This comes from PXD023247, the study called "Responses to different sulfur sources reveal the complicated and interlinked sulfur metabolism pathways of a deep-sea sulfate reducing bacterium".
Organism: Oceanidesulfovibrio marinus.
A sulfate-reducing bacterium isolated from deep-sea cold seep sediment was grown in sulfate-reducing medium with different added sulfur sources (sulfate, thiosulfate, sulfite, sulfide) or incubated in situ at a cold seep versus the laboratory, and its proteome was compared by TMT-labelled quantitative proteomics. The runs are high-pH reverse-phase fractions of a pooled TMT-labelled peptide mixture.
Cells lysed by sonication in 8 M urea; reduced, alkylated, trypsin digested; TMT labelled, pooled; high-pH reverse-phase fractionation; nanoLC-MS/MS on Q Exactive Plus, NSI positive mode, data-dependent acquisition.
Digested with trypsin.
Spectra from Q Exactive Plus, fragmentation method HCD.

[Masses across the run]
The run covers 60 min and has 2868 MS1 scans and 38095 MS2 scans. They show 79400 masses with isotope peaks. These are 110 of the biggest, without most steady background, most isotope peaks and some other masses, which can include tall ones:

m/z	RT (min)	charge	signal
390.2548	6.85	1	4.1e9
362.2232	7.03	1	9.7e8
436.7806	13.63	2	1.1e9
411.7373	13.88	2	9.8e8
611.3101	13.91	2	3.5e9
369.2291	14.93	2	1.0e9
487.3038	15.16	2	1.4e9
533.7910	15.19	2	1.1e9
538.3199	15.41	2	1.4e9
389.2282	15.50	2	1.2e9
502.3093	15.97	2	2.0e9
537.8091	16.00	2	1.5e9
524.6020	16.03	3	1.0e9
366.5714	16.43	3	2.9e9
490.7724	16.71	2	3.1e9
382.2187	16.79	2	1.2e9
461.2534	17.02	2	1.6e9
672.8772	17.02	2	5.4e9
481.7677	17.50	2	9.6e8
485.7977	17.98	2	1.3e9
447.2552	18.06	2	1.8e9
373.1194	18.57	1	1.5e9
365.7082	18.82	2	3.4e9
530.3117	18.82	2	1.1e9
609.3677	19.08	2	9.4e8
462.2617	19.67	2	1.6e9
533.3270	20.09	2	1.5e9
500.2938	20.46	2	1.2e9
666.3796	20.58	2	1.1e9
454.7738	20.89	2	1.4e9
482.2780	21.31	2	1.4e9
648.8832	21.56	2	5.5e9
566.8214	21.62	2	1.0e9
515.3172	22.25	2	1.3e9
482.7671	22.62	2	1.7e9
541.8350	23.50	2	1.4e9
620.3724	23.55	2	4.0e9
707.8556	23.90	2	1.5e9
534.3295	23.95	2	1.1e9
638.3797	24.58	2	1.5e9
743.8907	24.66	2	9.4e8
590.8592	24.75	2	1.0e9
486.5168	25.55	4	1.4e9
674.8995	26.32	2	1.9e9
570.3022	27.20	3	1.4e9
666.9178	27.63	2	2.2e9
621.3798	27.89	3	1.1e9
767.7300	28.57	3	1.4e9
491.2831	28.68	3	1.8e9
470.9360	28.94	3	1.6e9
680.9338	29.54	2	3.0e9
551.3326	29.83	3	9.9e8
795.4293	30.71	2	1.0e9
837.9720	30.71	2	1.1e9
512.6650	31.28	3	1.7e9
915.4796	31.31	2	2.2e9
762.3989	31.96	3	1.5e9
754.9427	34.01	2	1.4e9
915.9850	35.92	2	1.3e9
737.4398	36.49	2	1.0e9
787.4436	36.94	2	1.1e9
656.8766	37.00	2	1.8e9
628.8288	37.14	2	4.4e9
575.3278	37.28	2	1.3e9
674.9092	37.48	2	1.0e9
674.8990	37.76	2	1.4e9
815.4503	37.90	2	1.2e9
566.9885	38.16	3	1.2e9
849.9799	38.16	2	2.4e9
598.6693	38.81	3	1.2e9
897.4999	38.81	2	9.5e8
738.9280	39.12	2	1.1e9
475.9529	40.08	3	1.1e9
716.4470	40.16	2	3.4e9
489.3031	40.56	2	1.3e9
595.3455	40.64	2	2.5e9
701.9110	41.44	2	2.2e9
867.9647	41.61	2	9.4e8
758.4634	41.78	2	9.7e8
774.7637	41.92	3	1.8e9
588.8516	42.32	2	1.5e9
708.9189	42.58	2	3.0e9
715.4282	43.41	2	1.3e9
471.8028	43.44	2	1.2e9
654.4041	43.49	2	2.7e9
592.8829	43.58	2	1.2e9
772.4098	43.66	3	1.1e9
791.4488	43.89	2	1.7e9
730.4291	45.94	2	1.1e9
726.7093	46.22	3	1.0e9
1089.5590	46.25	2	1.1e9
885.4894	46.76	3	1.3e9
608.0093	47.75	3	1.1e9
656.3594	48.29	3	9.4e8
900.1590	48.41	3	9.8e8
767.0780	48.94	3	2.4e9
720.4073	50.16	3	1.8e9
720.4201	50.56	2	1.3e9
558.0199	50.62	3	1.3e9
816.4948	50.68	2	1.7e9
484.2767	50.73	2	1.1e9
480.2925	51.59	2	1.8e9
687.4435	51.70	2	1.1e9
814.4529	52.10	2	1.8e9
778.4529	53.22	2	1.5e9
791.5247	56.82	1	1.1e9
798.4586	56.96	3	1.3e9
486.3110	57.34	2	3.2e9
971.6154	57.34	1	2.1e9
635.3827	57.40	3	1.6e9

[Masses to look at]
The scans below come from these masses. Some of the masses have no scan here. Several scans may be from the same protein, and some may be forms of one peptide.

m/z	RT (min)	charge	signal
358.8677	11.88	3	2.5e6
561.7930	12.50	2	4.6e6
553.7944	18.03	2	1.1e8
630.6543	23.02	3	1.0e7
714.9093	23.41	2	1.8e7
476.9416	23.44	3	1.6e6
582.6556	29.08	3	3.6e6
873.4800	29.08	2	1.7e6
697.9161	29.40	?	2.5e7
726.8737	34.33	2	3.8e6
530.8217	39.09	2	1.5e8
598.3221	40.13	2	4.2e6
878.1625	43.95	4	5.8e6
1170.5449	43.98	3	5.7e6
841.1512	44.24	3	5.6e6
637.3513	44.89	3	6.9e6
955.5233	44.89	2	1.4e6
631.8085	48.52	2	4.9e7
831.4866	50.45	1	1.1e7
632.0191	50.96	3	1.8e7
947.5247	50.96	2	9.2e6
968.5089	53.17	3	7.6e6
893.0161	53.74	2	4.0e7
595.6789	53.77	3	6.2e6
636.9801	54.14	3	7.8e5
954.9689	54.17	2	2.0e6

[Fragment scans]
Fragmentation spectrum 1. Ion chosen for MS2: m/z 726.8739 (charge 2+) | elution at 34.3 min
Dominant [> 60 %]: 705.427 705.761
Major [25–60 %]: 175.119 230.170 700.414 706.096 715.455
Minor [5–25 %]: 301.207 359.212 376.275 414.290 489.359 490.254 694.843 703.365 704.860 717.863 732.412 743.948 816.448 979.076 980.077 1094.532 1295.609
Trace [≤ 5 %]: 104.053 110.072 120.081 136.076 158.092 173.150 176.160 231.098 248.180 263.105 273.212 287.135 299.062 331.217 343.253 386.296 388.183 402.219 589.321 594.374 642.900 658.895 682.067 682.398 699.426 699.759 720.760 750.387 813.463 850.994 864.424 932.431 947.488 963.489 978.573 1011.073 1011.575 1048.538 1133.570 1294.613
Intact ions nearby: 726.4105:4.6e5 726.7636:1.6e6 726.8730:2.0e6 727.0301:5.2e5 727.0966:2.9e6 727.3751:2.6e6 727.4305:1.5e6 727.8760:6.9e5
Candidate: [TMT6plex]-EMVNLMTTER (high, 99%)
Protein: Flagellar biosynthesis protein FlgG (DQK91_09815, A0A6P1ZK70)
Fragment assignments: {"immonium M": 104.053, "y(1)-NH3": 158.092, "y(1)": 175.119, "cleaved tag": 230.170, "y(2)-NH3": 287.135, "a(1)": 331.217, "b(1)": 359.212, "y(3)-NH3": 388.183, "b(2)": 490.254, "b(3)": 589.321, "b(4)": 703.365, "p-H2O²⁺": 717.863, "y(6)": 750.387, "b(5)": 816.448, "y(7)": 864.424, "b(6)": 947.488, "y(8)": 963.489, "b(7)": 1048.538, "y(9)": 1094.532}

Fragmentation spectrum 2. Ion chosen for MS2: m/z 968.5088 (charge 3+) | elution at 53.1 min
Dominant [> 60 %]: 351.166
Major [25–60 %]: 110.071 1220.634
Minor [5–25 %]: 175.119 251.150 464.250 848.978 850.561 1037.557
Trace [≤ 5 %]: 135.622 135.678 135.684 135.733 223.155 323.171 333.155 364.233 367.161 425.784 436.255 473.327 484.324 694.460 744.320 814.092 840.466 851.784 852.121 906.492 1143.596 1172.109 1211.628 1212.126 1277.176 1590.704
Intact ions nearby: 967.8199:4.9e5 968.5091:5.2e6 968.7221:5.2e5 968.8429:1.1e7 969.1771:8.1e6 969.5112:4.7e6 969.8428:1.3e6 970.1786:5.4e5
Candidate: no confident match

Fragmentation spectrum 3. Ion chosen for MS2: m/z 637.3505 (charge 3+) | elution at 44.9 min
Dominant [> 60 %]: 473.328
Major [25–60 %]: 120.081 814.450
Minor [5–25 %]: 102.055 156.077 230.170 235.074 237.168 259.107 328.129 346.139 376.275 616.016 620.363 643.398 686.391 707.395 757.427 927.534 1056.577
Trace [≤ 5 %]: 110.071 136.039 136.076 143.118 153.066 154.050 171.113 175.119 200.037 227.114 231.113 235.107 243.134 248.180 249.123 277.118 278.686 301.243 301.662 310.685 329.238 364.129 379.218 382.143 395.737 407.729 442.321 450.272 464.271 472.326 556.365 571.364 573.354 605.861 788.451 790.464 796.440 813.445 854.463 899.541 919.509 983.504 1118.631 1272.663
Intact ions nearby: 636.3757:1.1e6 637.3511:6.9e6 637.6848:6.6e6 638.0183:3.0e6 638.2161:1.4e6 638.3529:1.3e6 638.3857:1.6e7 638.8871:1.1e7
Candidate: [TMT6plex]-VLEDAGIEFSM[Oxidation]PK[TMT6plex] (high, 99%)
Protein: Aminotransferase (E8L03_08315, A0ABX6NFX2)
Fragment assignments: {"immonium E": 102.055, "immonium F": 120.081, "internal GI-CO": 143.118, "internal GI": 171.113, "cleaved tag": 230.170, "internal SM[Oxidation]": 235.074, "internal FS": 235.107, "y(2)²⁺": 237.168, "internal LE": 243.134, "internal EF-CO": 249.123, "internal EF-H2O": 259.107, "internal EF": 277.118, "y(3)-CH4SO²⁺": 278.686, "a(1)": 301.243, "y(3)²⁺": 310.685, "b(1)": 329.238, "internal FSM[Oxidation]-H2O": 364.129, "y(1)": 376.275, "internal FSM[Oxidation]": 382.143, "b(2)": 442.321, "y(2)": 473.328, "y(3)-CH4SO": 556.365, "b(3)": 571.364, "p-CH4SO³⁺": 616.016, "y(3)": 620.363, "y(4)-CH4SO": 643.398, "b(4)": 686.391, "y(4)": 707.395, "b(5)": 757.427, "y(5)-CH4SO": 790.464, "b(6)-H2O": 796.440, "b(6)": 814.450, "y(5)": 854.463, "a(7)": 899.541, "y(6)-CH4SO": 919.509, "b(7)": 927.534, "y(6)": 983.504, "b(8)": 1056.577, "b(10)-H2O": 1272.663}

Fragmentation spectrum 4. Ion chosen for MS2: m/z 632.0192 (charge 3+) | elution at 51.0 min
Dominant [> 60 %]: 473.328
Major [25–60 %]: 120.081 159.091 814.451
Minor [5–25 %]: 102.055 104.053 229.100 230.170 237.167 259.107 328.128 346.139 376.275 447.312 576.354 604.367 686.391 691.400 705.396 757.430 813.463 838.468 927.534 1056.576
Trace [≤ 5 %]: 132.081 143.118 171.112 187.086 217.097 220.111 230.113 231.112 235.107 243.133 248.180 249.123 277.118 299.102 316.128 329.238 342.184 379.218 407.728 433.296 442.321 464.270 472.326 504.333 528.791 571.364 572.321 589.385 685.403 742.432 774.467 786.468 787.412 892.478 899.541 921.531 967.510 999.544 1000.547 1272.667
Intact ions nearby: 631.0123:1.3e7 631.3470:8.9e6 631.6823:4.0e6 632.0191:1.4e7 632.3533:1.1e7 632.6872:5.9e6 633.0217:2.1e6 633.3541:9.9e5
Against scan 3, the neutral mass is about 15.99 Da lighter. Shared peaks include that scan's b(4), b(5), b(6), b(7), b(8), y(1), y(2) and y(2)²⁺. Shifted by that mass: scan 3's y(3) to 604.367, y(4) to 691.400, y(5) to 838.468, y(6) to 967.510.
Candidate: [TMT6plex]-VLEDAGIEFSMPK[TMT6plex] (high, 99%)
Protein: Aminotransferase (E8L03_08315, A0ABX6NFX2)
Fragment assignments: {"immonium E": 102.055, "immonium M": 104.053, "immonium F": 120.081, "internal GI-CO": 143.118, "internal GI": 171.112, "internal FS-H2O": 217.097, "internal MP": 229.100, "cleaved tag": 230.170, "internal FS": 235.107, "y(2)²⁺": 237.167, "internal LE": 243.133, "internal EF-CO": 249.123, "internal EF-H2O": 259.107, "internal EF": 277.118, "b(1)": 329.238, "y(1)": 376.275, "b(2)": 442.321, "y(2)": 473.328, "b(3)": 571.364, "y(3)": 604.367, "b(4)": 686.391, "y(4)": 691.400, "b(5)": 757.430, "b(6)": 814.451, "y(5)": 838.468, "a(7)": 899.541, "b(7)": 927.534, "y(6)": 967.510, "b(8)": 1056.576, "b(10)-H2O": 1272.667}

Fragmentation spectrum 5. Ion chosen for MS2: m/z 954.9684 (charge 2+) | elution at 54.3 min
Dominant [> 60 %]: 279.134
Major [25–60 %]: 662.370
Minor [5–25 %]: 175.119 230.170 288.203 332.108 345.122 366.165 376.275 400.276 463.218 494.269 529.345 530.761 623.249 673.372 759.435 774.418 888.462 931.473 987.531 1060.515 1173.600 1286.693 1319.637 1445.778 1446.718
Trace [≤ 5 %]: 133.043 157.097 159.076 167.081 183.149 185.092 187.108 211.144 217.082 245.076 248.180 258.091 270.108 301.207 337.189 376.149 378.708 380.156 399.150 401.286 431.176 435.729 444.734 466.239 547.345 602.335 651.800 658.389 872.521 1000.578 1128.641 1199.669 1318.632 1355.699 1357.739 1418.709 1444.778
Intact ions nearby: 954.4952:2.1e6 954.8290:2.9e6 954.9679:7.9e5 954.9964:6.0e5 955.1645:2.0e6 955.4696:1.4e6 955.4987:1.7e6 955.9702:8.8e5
Candidate: [TMT6plex]-AVFDPGDELLC[Carbamidomethyl]PSPY (high, 99%)
Protein: Aminotransferase (E8L03_08315, A0ABX6NFX2)
Fragment assignments: {"immonium C(cam)": 133.043, "internal PS-CO": 157.097, "internal PS-H2O": 167.081, "internal PS": 185.092, "internal DE-CO": 217.082, "cleaved tag": 230.170, "internal DE": 245.076, "internal C[Carbamidomethyl]P": 258.091, "internal DPG": 270.108, "y(2)": 279.134, "b(1)": 301.207, "internal C[Carbamidomethyl]PS": 345.122, "y(3)": 366.165, "internal PGDE": 399.150, "b(2)": 400.276, "y(4)": 463.218, "b(3)": 547.345, "y(5)": 623.249, "b(4)": 662.370, "b(7)": 931.473, "b(8)": 1060.515, "b(9)": 1173.600, "b(10)": 1286.693, "b(11)": 1446.718}

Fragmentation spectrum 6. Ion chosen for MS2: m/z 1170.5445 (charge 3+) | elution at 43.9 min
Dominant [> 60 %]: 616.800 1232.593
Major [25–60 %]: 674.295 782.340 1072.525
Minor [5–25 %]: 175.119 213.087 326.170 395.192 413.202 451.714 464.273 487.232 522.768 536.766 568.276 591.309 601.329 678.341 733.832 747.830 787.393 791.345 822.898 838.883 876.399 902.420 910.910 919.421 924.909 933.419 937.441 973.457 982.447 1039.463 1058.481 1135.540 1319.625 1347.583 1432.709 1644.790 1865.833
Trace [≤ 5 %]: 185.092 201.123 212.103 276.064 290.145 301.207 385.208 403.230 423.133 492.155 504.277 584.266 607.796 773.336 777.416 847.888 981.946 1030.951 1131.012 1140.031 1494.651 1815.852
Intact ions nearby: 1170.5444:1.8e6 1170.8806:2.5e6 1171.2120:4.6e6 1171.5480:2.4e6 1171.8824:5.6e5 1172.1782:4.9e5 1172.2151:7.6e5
Candidate: [TMT6plex]-AYHGEDAVC[Carbamidomethyl]DFSLGNPDLSPPTC[Carbamidomethyl]VSSTLDR (high, 99%)
Protein: Aminotransferase (E8L03_08315, A0ABX6NFX2)
Fragment assignments: {"y(1)": 175.119, "internal SP": 185.092, "internal SL": 201.123, "internal NP": 212.103, "internal PD": 213.087, "internal C[Carbamidomethyl]D": 276.064, "y(2)": 290.145, "b(1)": 301.207, "internal PDL": 326.170, "y(3)": 403.230, "internal PDLS": 413.202, "internal C[Carbamidomethyl]DF": 423.133, "b(6)²⁺": 451.714, "b(2)": 464.273, "b(7)²⁺": 487.232, "y(4)": 504.277, "b(8)²⁺": 536.766, "y(10)²⁺": 568.276, "y(5)": 591.309, "b(3)": 601.329, "y(11)-H2O²⁺": 607.796, "y(11)²⁺": 616.800, "b(10)²⁺": 674.295, "y(6)": 678.341, "b(11)²⁺": 747.830, "y(7)": 777.416, "b(12)-H2O²⁺": 782.340, "b(5)": 787.393, "b(12)²⁺": 791.345, "y(15)²⁺": 822.898, "b(13)-H2O²⁺": 838.883, "b(13)²⁺": 847.888, "b(14)²⁺": 876.399, "b(6)": 902.420, "y(8)-H2O": 919.421, "b(15)-NH3²⁺": 924.909, "b(15)²⁺": 933.419, "y(8)": 937.441, "b(7)": 973.457, "b(16)²⁺": 981.946, "b(16)²⁺ iso1": 982.447, "b(17)-NH3²⁺": 1030.951, "b(17)²⁺": 1039.463, "b(8)": 1072.525, "b(19)-NH3²⁺": 1131.012, "y(10)": 1135.540, "y(11)": 1232.593, "y(12)": 1319.625, "b(10)": 1347.583, "y(13)": 1432.709, "b(11)": 1494.651, "y(15)": 1644.790, "y(17)": 1815.852, "b(15)": 1865.833}

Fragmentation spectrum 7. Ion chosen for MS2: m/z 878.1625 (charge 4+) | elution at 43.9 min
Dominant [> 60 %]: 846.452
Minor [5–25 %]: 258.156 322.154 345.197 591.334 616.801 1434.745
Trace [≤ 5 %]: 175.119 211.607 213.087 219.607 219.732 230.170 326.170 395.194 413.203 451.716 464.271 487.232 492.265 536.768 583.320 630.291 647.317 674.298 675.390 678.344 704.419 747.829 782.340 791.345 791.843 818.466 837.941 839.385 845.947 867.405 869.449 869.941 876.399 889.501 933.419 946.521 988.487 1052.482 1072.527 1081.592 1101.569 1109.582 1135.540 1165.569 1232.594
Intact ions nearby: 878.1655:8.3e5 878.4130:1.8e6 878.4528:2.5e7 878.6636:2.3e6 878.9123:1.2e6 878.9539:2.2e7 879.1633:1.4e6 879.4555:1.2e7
Same neutral mass as scan 6, in a different charge state and at about the same time. Recurring here: that scan's b(12)²⁺, b(14)²⁺, b(15)²⁺, y(1), y(6), y(10), y(11) and y(11)²⁺.
Candidate: [TMT6plex]-AYHGEDAVC[Carbamidomethyl]DFSLGNPDLSPPTC[Carbamidomethyl]VSSTLDR (fairly high, 90%)
Protein: Aminotransferase (E8L03_08315, A0ABX6NFX2)
Fragment assignments: {"y(1)": 175.119, "cleaved tag": 230.170, "b(6)²⁺": 451.716, "b(2)": 464.271, "b(7)²⁺": 487.232, "b(8)²⁺": 536.768, "b(3)-H2O": 583.320, "y(11)²⁺": 616.801, "b(10)²⁺": 674.298, "y(6)": 678.344, "b(11)²⁺": 747.829, "b(12)-H2O²⁺": 782.340, "b(12)²⁺": 791.345, "b(12)²⁺ iso1": 791.843, "b(14)²⁺": 876.399, "b(15)²⁺": 933.419, "b(8)": 1072.527, "y(10)": 1135.540, "y(11)": 1232.594}
Probably mixed in: [TMT6plex]-DFVINAGYPLDM[Oxidation]R, charge 2, m/z 878.45; its peaks: y(2) 322.154, b(2) 492.265, b(3) 591.334, y(5) 647.317, b(4) 704.419, b(5) 818.466, y(7) 867.405, b(6) 889.501, b(7) 946.521, y(9) 1052.482, b(8) 1109.582, y(10) 1165.569, b(11) 1434.745

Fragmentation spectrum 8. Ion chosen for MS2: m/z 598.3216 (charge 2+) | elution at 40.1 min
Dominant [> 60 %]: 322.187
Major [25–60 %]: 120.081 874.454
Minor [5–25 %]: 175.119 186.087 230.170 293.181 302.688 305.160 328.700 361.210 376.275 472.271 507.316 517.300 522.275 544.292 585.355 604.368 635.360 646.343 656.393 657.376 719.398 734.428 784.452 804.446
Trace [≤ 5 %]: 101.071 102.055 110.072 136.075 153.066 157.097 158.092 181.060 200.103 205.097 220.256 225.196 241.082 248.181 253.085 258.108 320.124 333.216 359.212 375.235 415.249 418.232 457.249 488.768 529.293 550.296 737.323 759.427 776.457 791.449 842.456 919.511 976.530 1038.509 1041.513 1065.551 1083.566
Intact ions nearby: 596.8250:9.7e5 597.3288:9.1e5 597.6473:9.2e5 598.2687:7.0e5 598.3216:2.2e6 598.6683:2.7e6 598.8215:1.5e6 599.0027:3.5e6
Candidate: [TMT6plex]-MGVELDFR (high, 99%)
Protein: PTS mannose/fructose/sorbose transporter subunit IIB (DQK91_20880, A0A6P1ZC71)
Fragment assignments: {"immonium E": 102.055, "immonium F": 120.081, "internal GV": 157.097, "y(1)-NH3": 158.092, "y(1)": 175.119, "cleaved tag": 230.170, "y(2)-NH3": 305.160, "y(2)": 322.187, "a(1)": 333.216, "b(1)": 361.210, "b(2)": 418.232, "b(3)": 517.300, "y(4)": 550.296, "b(4)": 646.343, "b(5)": 759.427, "b(6)": 874.454}
Probably mixed in: [TMT6plex]-EYLVGQGVDPMK[TMT6plex], charge 3, m/z 598.67; its peaks: y(1) 376.275, y(2) 507.316, b(2) 522.275, y(3) 604.368, b(3) 635.360, y(4) 719.398, b(4) 734.428, b(5) 791.449, b(6) 919.511, b(7) 976.530

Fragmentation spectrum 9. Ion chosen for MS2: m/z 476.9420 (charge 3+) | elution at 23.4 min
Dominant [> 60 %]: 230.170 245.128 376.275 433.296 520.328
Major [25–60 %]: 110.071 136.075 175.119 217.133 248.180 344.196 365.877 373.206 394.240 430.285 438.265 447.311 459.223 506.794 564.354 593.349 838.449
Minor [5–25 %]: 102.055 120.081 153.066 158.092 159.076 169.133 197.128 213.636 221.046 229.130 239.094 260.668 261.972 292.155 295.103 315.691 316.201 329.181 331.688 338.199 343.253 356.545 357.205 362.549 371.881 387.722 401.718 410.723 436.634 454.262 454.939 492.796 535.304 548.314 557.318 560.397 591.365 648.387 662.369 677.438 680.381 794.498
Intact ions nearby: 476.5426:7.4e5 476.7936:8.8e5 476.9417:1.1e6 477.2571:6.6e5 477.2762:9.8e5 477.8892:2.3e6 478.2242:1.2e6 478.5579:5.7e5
Candidate: [TMT6plex]-LSYSTGASGK[TMT6plex] (high, 99%)
Protein: Phosphate acetyltransferase (E8L03_10970, A0ABX6NIH9)
Fragment assignments: {"immonium Y": 136.075, "cleaved tag": 230.170, "y(3)²⁺": 260.668, "y(5)-H2O²⁺": 315.691, "b(1)": 343.253, "y(1)": 376.275, "b(2)": 430.285, "y(2)": 433.296, "y(3)": 520.328, "y(4)": 591.365, "b(3)": 593.349, "y(5)": 648.387, "b(4)-H2O": 662.369, "b(4)": 680.381, "b(6)": 838.449}

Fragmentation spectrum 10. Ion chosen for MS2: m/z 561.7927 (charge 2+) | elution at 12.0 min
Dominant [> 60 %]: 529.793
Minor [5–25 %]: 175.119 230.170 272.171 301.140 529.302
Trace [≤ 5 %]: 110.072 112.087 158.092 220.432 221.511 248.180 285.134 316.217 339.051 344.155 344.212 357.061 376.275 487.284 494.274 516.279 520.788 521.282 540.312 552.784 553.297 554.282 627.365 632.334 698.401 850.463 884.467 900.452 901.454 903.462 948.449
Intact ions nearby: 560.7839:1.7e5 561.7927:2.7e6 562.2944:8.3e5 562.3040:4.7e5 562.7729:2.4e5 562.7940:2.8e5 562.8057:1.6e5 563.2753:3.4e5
Candidate: [TMT6plex]-NM[Oxidation]SLAGER (fairly high, 90%)
Protein: Aminotransferase (E8L03_08315, A0ABX6NFX2)
Fragment assignments: {"immonium R-NH3": 112.087, "y(1)-NH3": 158.092, "y(1)": 175.119, "cleaved tag": 230.170, "a(1)": 316.217, "y(3)-NH3": 344.155, "b(1)": 344.212, "p-CH4SO²⁺": 529.793, "p-H2O²⁺": 552.784, "b(4)-CH4SO": 627.365, "y(6)": 632.334, "b(5)-CH4SO": 698.401, "b(7)-CH4SO": 884.467, "b(7)": 948.449}

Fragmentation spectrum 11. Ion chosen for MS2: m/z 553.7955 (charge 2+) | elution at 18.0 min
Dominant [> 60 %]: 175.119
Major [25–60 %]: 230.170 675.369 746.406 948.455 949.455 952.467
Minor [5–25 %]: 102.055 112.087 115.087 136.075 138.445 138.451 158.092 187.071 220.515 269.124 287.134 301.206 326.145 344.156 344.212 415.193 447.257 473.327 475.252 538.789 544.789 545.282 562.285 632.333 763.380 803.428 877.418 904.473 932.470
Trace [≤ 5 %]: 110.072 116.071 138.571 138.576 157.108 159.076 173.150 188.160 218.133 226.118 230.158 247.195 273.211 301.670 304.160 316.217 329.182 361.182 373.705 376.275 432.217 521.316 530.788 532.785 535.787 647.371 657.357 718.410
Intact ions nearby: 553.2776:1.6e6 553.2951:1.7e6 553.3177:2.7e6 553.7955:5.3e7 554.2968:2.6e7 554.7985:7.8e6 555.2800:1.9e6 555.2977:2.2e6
Relative to scan 10, the neutral mass is about 15.99 Da lighter. Recurring here: that scan's b(1), y(1) and y(6). Shifted by that mass: scan 10's b(7) to 932.470.
Candidate: [TMT6plex]-NMSLAGER (high, 99%)
Protein: Aminotransferase (E8L03_08315, A0ABX6NFX2)
Fragment assignments: {"immonium E": 102.055, "immonium R-NH3": 112.087, "y(1)-H2O": 157.108, "y(1)-NH3": 158.092, "internal GE-CO": 159.076, "y(1)": 175.119, "internal GE": 187.071, "cleaved tag": 230.170, "y(2)-NH3": 287.134, "y(2)": 304.160, "a(1)": 316.217, "internal SLAG": 329.182, "y(3)-NH3": 344.156, "b(1)": 344.212, "y(3)": 361.182, "y(4)-NH3": 415.193, "y(4)": 432.217, "a(2)": 447.257, "b(2)": 475.252, "p-H2O²⁺": 544.789, "p-NH3²⁺": 545.282, "b(3)": 562.285, "y(6)": 632.333, "a(4)": 647.371, "b(4)-H2O": 657.357, "b(4)": 675.369, "a(5)": 718.410, "b(5)": 746.406, "y(7)": 763.380, "b(6)": 803.428, "a(7)": 904.473, "b(7)": 932.470}

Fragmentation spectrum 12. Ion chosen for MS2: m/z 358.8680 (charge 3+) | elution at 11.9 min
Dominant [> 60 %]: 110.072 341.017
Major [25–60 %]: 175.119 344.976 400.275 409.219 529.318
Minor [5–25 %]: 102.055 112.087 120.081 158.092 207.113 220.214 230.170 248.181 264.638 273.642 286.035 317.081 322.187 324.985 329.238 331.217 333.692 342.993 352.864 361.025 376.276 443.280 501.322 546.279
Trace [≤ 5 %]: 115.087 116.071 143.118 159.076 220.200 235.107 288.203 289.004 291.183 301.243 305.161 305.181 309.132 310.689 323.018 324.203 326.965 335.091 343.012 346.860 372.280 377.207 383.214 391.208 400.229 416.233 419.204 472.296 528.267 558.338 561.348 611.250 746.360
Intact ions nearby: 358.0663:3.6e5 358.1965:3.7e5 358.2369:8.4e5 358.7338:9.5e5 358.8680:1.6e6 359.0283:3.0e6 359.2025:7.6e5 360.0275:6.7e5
Candidate: [TMT6plex]-VAEHSFR (high, 99%)
Protein: 5'-deoxynucleotidase (DQK91_00185, A0A6P1ZMX5)
Fragment assignments: {"immonium E": 102.055, "immonium H": 110.072, "immonium R-NH3": 112.087, "immonium F": 120.081, "y(1)-NH3": 158.092, "y(1)": 175.119, "internal SF-CO": 207.113, "cleaved tag": 230.170, "internal SF": 235.107, "y(4)-H2O²⁺": 264.638, "y(4)²⁺": 273.642, "a(1)": 301.243, "y(2)-NH3": 305.161, "y(2)": 322.187, "b(1)": 329.238, "b(4)²⁺": 333.692, "p-H2O³⁺": 352.864, "a(2)": 372.280, "b(5)²⁺": 377.207, "y(3)-H2O": 391.208, "b(2)": 400.275, "y(3)": 409.219, "a(3)": 501.322, "y(4)-H2O": 528.267, "b(3)": 529.318, "y(4)": 546.279, "y(6)": 746.360}

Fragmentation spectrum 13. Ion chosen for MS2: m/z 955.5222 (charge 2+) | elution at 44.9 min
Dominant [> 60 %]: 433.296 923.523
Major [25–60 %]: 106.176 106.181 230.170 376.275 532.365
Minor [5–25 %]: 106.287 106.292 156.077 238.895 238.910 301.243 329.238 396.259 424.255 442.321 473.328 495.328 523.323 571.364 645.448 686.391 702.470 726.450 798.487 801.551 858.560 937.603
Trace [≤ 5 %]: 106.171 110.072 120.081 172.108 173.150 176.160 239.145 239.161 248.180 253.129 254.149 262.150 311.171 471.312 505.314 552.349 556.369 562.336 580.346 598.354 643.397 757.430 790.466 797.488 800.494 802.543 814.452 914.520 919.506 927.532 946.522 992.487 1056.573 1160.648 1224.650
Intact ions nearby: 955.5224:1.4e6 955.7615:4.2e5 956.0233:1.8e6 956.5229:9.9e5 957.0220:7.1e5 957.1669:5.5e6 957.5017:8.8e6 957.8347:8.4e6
The same neutral mass as scan 3, at another charge and at about the same time. The peaks in common include scan 3's b(3), b(4), b(5), b(6), b(7), b(8), y(1) and y(2).
Candidate: [TMT6plex]-VLEDAGIEFSM[Oxidation]PK[TMT6plex] (high, 99%)
Protein: Aminotransferase (E8L03_08315, A0ABX6NFX2)
Fragment assignments: {"immonium F": 120.081, "cleaved tag": 230.170, "a(1)": 301.243, "b(1)": 329.238, "y(1)": 376.275, "b(2)": 442.321, "y(2)": 473.328, "b(3)": 571.364, "y(4)-CH4SO": 643.397, "b(4)": 686.391, "b(5)": 757.430, "y(5)-CH4SO": 790.466, "b(6)": 814.452, "y(6)-CH4SO": 919.506, "p-CH4SO²⁺": 923.523, "b(7)": 927.532, "p-H2O²⁺": 946.522, "b(8)": 1056.573, "y(9)-CH4SO": 1160.648, "y(9)": 1224.650}

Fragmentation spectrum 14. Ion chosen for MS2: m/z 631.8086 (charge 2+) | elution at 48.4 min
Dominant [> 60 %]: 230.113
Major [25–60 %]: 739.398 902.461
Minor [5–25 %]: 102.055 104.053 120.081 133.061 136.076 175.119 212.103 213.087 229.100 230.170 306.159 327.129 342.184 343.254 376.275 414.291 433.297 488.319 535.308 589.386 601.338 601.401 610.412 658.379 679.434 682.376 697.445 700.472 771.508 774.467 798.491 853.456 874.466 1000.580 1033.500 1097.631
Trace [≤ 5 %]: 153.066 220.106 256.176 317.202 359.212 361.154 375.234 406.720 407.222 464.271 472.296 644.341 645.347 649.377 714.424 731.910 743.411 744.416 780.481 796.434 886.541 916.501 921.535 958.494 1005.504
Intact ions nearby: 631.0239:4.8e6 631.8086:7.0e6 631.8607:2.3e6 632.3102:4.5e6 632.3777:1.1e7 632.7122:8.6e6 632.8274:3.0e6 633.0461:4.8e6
Candidate: [TMT6plex]-SFAFGYMPN (high, 99%)
Protein: Aminotransferase (E8L03_08315, A0ABX6NFX2)
Fragment assignments: {"immonium M": 104.053, "immonium F": 120.081, "y(1)": 133.061, "immonium Y": 136.076, "y(2)-H2O": 212.103, "y(2)-NH3": 213.087, "internal MP": 229.100, "y(2)": 230.113, "cleaved tag": 230.170, "b(1)": 317.202, "y(3)": 361.154, "b(2)": 464.271, "b(3)": 535.308, "b(4)": 682.376, "b(5)": 739.398, "a(6)": 874.466, "b(6)": 902.461, "a(7)": 1005.504, "b(7)": 1033.500}

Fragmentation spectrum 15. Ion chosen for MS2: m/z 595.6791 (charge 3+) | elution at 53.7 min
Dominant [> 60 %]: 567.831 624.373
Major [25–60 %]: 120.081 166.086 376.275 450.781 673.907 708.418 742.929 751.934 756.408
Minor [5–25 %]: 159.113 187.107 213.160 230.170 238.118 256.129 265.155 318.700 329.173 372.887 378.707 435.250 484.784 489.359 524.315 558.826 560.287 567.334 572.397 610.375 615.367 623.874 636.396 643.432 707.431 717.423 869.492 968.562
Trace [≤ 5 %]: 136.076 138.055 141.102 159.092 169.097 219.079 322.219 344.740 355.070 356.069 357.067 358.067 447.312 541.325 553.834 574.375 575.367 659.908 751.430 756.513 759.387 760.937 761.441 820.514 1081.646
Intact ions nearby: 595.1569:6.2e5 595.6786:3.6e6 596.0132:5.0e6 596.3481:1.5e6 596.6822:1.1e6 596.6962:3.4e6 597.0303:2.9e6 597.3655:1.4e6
Candidate: [TMT6plex]-TK[TMT6plex]PDFSIVSSVF (high, 99%)
Protein: Phosphate acetyltransferase (E8L03_10970, A0ABX6NIH9)
Fragment assignments: {"immonium F": 120.081, "internal VS-CO": 159.113, "y(1)": 166.086, "internal VS-H2O": 169.097, "internal VS": 187.107, "internal IV": 213.160, "cleaved tag": 230.170, "y(2)": 265.155, "b(2)²⁺": 344.740, "b(4)²⁺": 450.781, "b(5)²⁺": 524.315, "b(6)-H2O²⁺": 558.826, "b(6)²⁺": 567.831, "b(7)-H2O²⁺": 615.367, "b(7)²⁺": 624.373, "b(8)²⁺": 673.907, "b(9)-H2O²⁺": 708.418, "b(9)²⁺": 717.423, "b(10)-H2O²⁺": 751.934, "b(10)²⁺": 760.937, "b(10)²⁺ iso1": 761.441}

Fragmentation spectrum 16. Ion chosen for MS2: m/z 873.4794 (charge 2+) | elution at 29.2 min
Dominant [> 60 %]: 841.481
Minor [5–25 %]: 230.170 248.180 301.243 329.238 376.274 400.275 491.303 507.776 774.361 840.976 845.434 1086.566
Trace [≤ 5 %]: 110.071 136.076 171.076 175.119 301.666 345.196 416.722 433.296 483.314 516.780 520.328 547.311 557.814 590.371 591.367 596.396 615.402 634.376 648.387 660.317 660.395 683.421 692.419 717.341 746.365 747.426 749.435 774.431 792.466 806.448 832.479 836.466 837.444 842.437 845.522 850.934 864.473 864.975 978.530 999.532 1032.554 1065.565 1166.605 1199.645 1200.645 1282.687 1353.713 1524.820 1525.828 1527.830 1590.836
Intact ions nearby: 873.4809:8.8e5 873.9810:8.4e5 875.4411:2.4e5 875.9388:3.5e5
Compared with scan 9, this peptide measures about 317.14 Da heavier. Recurring here: scan 9's y(1), y(2), y(3), y(4) and y(5). Moved by the same mass: that scan's b(1) to 660.395 (b(4) here), b(2) to 747.426 (b(5) here).
Candidate: [TMT6plex]-VAM[Oxidation]LSYSTGASGK[TMT6plex] (high, 99%)
Protein: Phosphate acetyltransferase (E8L03_10970, A0ABX6NIH9)
Fragment assignments: {"immonium Y": 136.076, "cleaved tag": 230.170, "a(1)": 301.243, "b(1)": 329.238, "y(1)": 376.274, "b(2)": 400.275, "y(2)": 433.296, "b(3)-CH4SO": 483.314, "y(3)": 520.328, "b(3)": 547.311, "y(4)": 591.367, "b(4)-CH4SO": 596.396, "y(5)": 648.387, "b(4)": 660.395, "b(5)": 747.426, "y(6)": 749.435, "y(7)": 836.466, "p-CH4SO²⁺": 841.481, "p-H2O²⁺": 864.473, "p-H2O²⁺ iso1": 864.975, "y(8)": 999.532, "y(9)": 1086.566, "y(10)": 1199.645, "y(10) iso1": 1200.645, "y(11)-CH4SO": 1282.687, "y(12)-CH4SO": 1353.713}

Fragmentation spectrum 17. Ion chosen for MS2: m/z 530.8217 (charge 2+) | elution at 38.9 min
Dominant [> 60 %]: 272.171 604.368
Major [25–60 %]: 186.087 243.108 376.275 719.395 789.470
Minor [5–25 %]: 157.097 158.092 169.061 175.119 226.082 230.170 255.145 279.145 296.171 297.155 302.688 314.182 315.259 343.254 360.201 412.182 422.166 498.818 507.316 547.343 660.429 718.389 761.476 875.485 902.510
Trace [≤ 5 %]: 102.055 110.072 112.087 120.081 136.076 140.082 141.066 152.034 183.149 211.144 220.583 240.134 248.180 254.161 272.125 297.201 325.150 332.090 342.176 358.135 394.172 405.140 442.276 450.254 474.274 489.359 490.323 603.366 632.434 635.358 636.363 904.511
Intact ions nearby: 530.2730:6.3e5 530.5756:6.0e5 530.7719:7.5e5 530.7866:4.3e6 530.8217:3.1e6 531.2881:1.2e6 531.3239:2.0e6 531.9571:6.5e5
Candidate: [TMT6plex]-IFGIEPR (high, 99%)
Protein: Phosphate acetyltransferase (E8L03_10970, A0ABX6NIH9)
Fragment assignments: {"immonium E": 102.055, "immonium R-NH3": 112.087, "immonium F": 120.081, "y(1)-NH3": 158.092, "y(1)": 175.119, "cleaved tag": 230.170, "y(2)-H2O": 254.161, "y(2)-NH3": 255.145, "y(2)": 272.171, "a(1)": 315.259, "b(1)": 343.254, "b(2)": 490.323, "b(3)": 547.343, "a(4)": 632.434, "b(4)": 660.429, "y(6)": 718.389, "a(5)": 761.476, "b(5)": 789.470}

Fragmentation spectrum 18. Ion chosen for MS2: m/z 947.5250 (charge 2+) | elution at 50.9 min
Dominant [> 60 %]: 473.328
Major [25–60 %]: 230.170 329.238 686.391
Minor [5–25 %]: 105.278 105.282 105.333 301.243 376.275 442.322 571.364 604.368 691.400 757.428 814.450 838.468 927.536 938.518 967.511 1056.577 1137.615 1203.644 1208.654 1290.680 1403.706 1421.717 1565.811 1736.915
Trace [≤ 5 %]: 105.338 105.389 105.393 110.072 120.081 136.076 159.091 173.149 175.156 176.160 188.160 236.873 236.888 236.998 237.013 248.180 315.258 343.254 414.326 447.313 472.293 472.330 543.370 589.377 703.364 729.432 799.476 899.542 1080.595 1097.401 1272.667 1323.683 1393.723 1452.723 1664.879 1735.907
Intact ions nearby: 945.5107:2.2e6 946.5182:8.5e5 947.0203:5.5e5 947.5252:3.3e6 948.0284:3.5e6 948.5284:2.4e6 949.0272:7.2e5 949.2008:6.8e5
The same neutral mass as scan 4, in a different charge state and at about the same time. Shared peaks include that scan's b(7), b(8), y(1), y(2), y(3), y(4), y(5) and y(6).
Candidate: [TMT6plex]-VLEDAGIEFSMPK[TMT6plex] (high, 99%)
Protein: Aminotransferase (E8L03_08315, A0ABX6NFX2)
Fragment assignments: {"immonium F": 120.081, "cleaved tag": 230.170, "a(1)": 301.243, "b(1)": 329.238, "y(1)": 376.275, "a(2)": 414.326, "b(2)": 442.322, "y(2)": 473.328, "a(3)": 543.370, "b(3)": 571.364, "y(3)": 604.368, "b(4)": 686.391, "y(4)": 691.400, "a(5)": 729.432, "b(5)": 757.428, "b(6)": 814.450, "y(5)": 838.468, "a(7)": 899.542, "b(7)": 927.536, "p-H2O²⁺": 938.518, "y(6)": 967.511, "b(8)": 1056.577, "y(7)": 1080.595, "y(8)": 1137.615, "b(9)": 1203.644, "y(9)": 1208.654, "b(10)-H2O": 1272.667, "b(10)": 1290.680, "y(10)": 1323.683, "a(11)": 1393.723, "b(11)-H2O": 1403.706, "b(11)": 1421.717, "y(11)": 1452.723, "y(12)": 1565.811}

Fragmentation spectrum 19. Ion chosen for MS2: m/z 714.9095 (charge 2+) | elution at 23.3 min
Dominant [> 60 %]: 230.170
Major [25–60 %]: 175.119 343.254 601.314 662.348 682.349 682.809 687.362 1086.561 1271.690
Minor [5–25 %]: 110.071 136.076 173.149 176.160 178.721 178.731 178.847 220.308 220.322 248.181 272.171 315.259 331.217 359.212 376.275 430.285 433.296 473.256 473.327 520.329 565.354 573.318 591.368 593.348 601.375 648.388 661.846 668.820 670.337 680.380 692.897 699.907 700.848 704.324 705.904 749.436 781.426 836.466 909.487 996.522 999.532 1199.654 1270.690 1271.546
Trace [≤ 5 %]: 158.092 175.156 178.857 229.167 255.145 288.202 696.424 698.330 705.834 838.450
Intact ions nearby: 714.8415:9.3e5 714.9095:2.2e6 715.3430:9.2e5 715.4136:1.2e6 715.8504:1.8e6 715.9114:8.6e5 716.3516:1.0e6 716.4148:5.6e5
The same neutral mass as scan 9, at another charge and at about the same time. Recurring here: scan 9's b(3), b(4), b(6), y(1), y(2), y(3), y(4) and y(5).
Candidate: [TMT6plex]-LSYSTGASGK[TMT6plex] (high, 99%)
Protein: Phosphate acetyltransferase (E8L03_10970, A0ABX6NIH9)
Fragment assignments: {"immonium Y": 136.076, "cleaved tag": 230.170, "a(1)": 315.259, "b(1)": 343.254, "y(1)": 376.275, "b(2)": 430.285, "y(2)": 433.296, "y(3)": 520.329, "a(3)": 565.354, "y(4)": 591.368, "b(3)": 593.348, "y(5)": 648.388, "b(4)": 680.380, "p-H2O²⁺": 705.904, "y(6)": 749.436, "b(5)": 781.426, "y(7)": 836.466, "b(6)": 838.450, "b(7)": 909.487, "b(8)": 996.522, "y(8)": 999.532, "y(9)": 1086.561}

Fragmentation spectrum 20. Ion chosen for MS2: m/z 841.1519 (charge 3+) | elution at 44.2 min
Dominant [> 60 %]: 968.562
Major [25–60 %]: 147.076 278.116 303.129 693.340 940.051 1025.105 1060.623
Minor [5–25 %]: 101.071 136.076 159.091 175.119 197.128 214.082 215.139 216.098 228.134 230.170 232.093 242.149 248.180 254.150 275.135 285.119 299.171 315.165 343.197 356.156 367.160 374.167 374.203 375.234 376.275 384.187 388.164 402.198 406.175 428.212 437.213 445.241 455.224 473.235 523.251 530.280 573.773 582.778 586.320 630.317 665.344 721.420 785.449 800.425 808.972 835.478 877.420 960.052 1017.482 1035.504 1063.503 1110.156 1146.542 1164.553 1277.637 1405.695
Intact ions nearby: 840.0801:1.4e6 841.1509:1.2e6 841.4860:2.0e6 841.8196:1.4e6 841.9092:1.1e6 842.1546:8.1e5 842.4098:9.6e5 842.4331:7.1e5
Candidate: SSGAVAIGPVLQGLNK[TMT6plex]PVNDLSR (high, 99%)
Protein: Phosphate acetyltransferase (E8L03_10970, A0ABX6NIH9)
Fragment assignments: {"immonium Q": 101.071, "a(2)": 147.076, "y(1)": 175.119, "internal PV": 197.128, "b(3)-H2O": 214.082, "internal SGA": 216.098, "internal LN": 228.134, "cleaved tag": 230.170, "b(3)": 232.093, "internal LQ": 242.149, "internal GPV": 254.150, "a(4)": 275.135, "b(4)-H2O": 285.119, "internal LQG": 299.171, "b(4)": 303.129, "internal SGAV": 315.165, "a(5)": 374.203, "y(3)": 375.234, "b(5)-H2O": 384.187, "b(5)": 402.198, "a(6)": 445.241, "b(6)-H2O": 455.224, "b(6)": 473.235, "b(7)": 586.320, "y(11)²⁺": 721.420, "y(12)²⁺": 785.449, "y(7)": 800.425, "p-NH3³⁺": 835.478, "y(15)²⁺": 940.051, "y(16)-NH3²⁺": 960.052, "y(16)²⁺": 968.562, "y(17)²⁺": 1025.105, "y(18)²⁺": 1060.623, "y(19)²⁺": 1110.156}

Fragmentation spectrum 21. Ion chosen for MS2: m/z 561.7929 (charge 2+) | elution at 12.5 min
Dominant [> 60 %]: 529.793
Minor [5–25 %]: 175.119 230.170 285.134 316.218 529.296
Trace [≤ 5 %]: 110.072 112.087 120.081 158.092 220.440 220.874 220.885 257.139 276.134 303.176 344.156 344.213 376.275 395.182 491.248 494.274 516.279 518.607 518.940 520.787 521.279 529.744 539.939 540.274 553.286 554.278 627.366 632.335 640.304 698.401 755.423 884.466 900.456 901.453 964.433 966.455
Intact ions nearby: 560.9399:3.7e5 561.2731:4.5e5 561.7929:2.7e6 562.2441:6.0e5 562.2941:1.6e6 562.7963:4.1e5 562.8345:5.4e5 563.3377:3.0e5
The same precursor as scan 10. Recurring here: scan 10's b(1), y(1) and y(6).
Candidate: [TMT6plex]-NM[Oxidation]SLAGER (fairly high, 90%)
Protein: Aminotransferase (E8L03_08315, A0ABX6NFX2)
Fragment assignments: {"immonium R-NH3": 112.087, "y(1)-NH3": 158.092, "y(1)": 175.119, "cleaved tag": 230.170, "a(1)": 316.218, "y(3)-NH3": 344.156, "b(1)": 344.213, "b(2)": 491.248, "p-CH4SO²⁺": 529.793, "p-NH3²⁺": 553.286, "b(4)-CH4SO": 627.366, "y(6)": 632.335, "b(5)-CH4SO": 698.401, "b(6)-CH4SO": 755.423, "b(7)-CH4SO": 884.466}

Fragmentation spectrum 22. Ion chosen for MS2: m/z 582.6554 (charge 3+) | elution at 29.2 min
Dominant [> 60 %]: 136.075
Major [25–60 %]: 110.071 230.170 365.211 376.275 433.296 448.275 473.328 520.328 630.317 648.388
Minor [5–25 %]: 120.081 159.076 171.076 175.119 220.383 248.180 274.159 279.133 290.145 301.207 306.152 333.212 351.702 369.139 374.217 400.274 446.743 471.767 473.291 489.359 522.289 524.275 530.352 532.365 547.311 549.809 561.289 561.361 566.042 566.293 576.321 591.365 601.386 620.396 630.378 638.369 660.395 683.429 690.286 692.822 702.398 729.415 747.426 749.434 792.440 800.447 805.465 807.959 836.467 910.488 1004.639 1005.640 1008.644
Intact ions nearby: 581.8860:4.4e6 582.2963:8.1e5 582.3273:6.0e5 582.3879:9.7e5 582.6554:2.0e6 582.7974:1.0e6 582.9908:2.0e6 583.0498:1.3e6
The same neutral mass as scan 16, in a different charge state and at about the same time. Shared peaks include that scan's b(5), y(1), y(2), y(3), y(4), y(5), y(6) and y(7).
Candidate: [TMT6plex]-VAM[Oxidation]LSYSTGASGK[TMT6plex] (high, 99%)
Protein: Phosphate acetyltransferase (E8L03_10970, A0ABX6NIH9)
Fragment assignments: {"immonium Y": 136.075, "cleaved tag": 230.170, "y(1)": 376.275, "b(2)": 400.274, "y(2)": 433.296, "y(3)": 520.328, "b(3)": 547.311, "y(4)": 591.365, "y(5)-H2O": 630.378, "y(5)": 648.388, "b(4)": 660.395, "b(5)-CH4SO": 683.429, "b(5)-H2O": 729.415, "b(5)": 747.426, "y(6)": 749.434, "y(7)": 836.467, "b(6)": 910.488}

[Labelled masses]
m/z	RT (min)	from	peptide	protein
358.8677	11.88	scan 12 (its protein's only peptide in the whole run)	[TMT6plex]-VAEHSFR	5'-deoxynucleotidase (A0A6P1ZMX5) (rests on one peptide)
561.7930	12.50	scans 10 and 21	[TMT6plex]-NM[Oxidation]SLAGER	Aminotransferase (A0ABX6NFX2)
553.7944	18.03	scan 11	[TMT6plex]-NMSLAGER	Aminotransferase (A0ABX6NFX2)
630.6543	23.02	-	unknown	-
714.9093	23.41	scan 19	[TMT6plex]-LSYSTGASGK[TMT6plex]	Phosphate acetyltransferase (A0ABX6NIH9)
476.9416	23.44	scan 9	[TMT6plex]-LSYSTGASGK[TMT6plex]	Phosphate acetyltransferase (A0ABX6NIH9)
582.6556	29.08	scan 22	[TMT6plex]-VAM[Oxidation]LSYSTGASGK[TMT6plex]	Phosphate acetyltransferase (A0ABX6NIH9)
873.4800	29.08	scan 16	[TMT6plex]-VAM[Oxidation]LSYSTGASGK[TMT6plex]	Phosphate acetyltransferase (A0ABX6NIH9)
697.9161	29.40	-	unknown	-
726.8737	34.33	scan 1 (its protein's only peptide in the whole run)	[TMT6plex]-EMVNLMTTER	Flagellar biosynthesis protein FlgG (A0A6P1ZK70) (rests on one peptide)
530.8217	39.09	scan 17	[TMT6plex]-IFGIEPR	Phosphate acetyltransferase (A0ABX6NIH9)
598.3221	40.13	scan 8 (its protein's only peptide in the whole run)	[TMT6plex]-MGVELDFR	PTS mannose/fructose/sorbose transporter subunit IIB (A0A6P1ZC71) (rests on one peptide)
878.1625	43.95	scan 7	[TMT6plex]-AYHGEDAVC[Carbamidomethyl]DFSLGNPDLSPPTC[Carbamidomethyl]VSSTLDR	Aminotransferase (A0ABX6NFX2)
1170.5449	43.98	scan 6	[TMT6plex]-AYHGEDAVC[Carbamidomethyl]DFSLGNPDLSPPTC[Carbamidomethyl]VSSTLDR	Aminotransferase (A0ABX6NFX2)
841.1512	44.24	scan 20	SSGAVAIGPVLQGLNK[TMT6plex]PVNDLSR	Phosphate acetyltransferase (A0ABX6NIH9)
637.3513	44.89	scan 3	[TMT6plex]-VLEDAGIEFSM[Oxidation]PK[TMT6plex]	Aminotransferase (A0ABX6NFX2)
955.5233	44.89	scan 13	[TMT6plex]-VLEDAGIEFSM[Oxidation]PK[TMT6plex]	Aminotransferase (A0ABX6NFX2)
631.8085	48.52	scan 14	[TMT6plex]-SFAFGYMPN	Aminotransferase (A0ABX6NFX2)
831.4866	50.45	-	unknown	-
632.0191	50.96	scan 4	[TMT6plex]-VLEDAGIEFSMPK[TMT6plex]	Aminotransferase (A0ABX6NFX2)
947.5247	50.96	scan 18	[TMT6plex]-VLEDAGIEFSMPK[TMT6plex]	Aminotransferase (A0ABX6NFX2)
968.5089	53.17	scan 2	unknown	-
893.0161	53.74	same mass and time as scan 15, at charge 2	[TMT6plex]-TK[TMT6plex]PDFSIVSSVF	Phosphate acetyltransferase (A0ABX6NIH9)
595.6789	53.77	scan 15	[TMT6plex]-TK[TMT6plex]PDFSIVSSVF	Phosphate acetyltransferase (A0ABX6NIH9)
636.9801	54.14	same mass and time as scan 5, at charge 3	[TMT6plex]-AVFDPGDELLC[Carbamidomethyl]PSPY	Aminotransferase (A0ABX6NFX2)
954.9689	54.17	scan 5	[TMT6plex]-AVFDPGDELLC[Carbamidomethyl]PSPY	Aminotransferase (A0ABX6NFX2)

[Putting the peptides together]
- Scans 3, 4, 5, 6, 7, 10, 11, 13, 14, 18 and 21: 5 peptides of Aminotransferase (E8L03_08315, A0ABX6NFX2). These scans cover residues 30-59, 67-75, 118-132, 248-255 and 318-330 of its 397 residues.
- Scans 9, 15, 16, 17, 19, 20 and 22: 5 peptides of Phosphate acetyltransferase (E8L03_10970, A0ABX6NIH9). These scans cover residues 517-528, 566-585 and 657-679 of its 704 residues.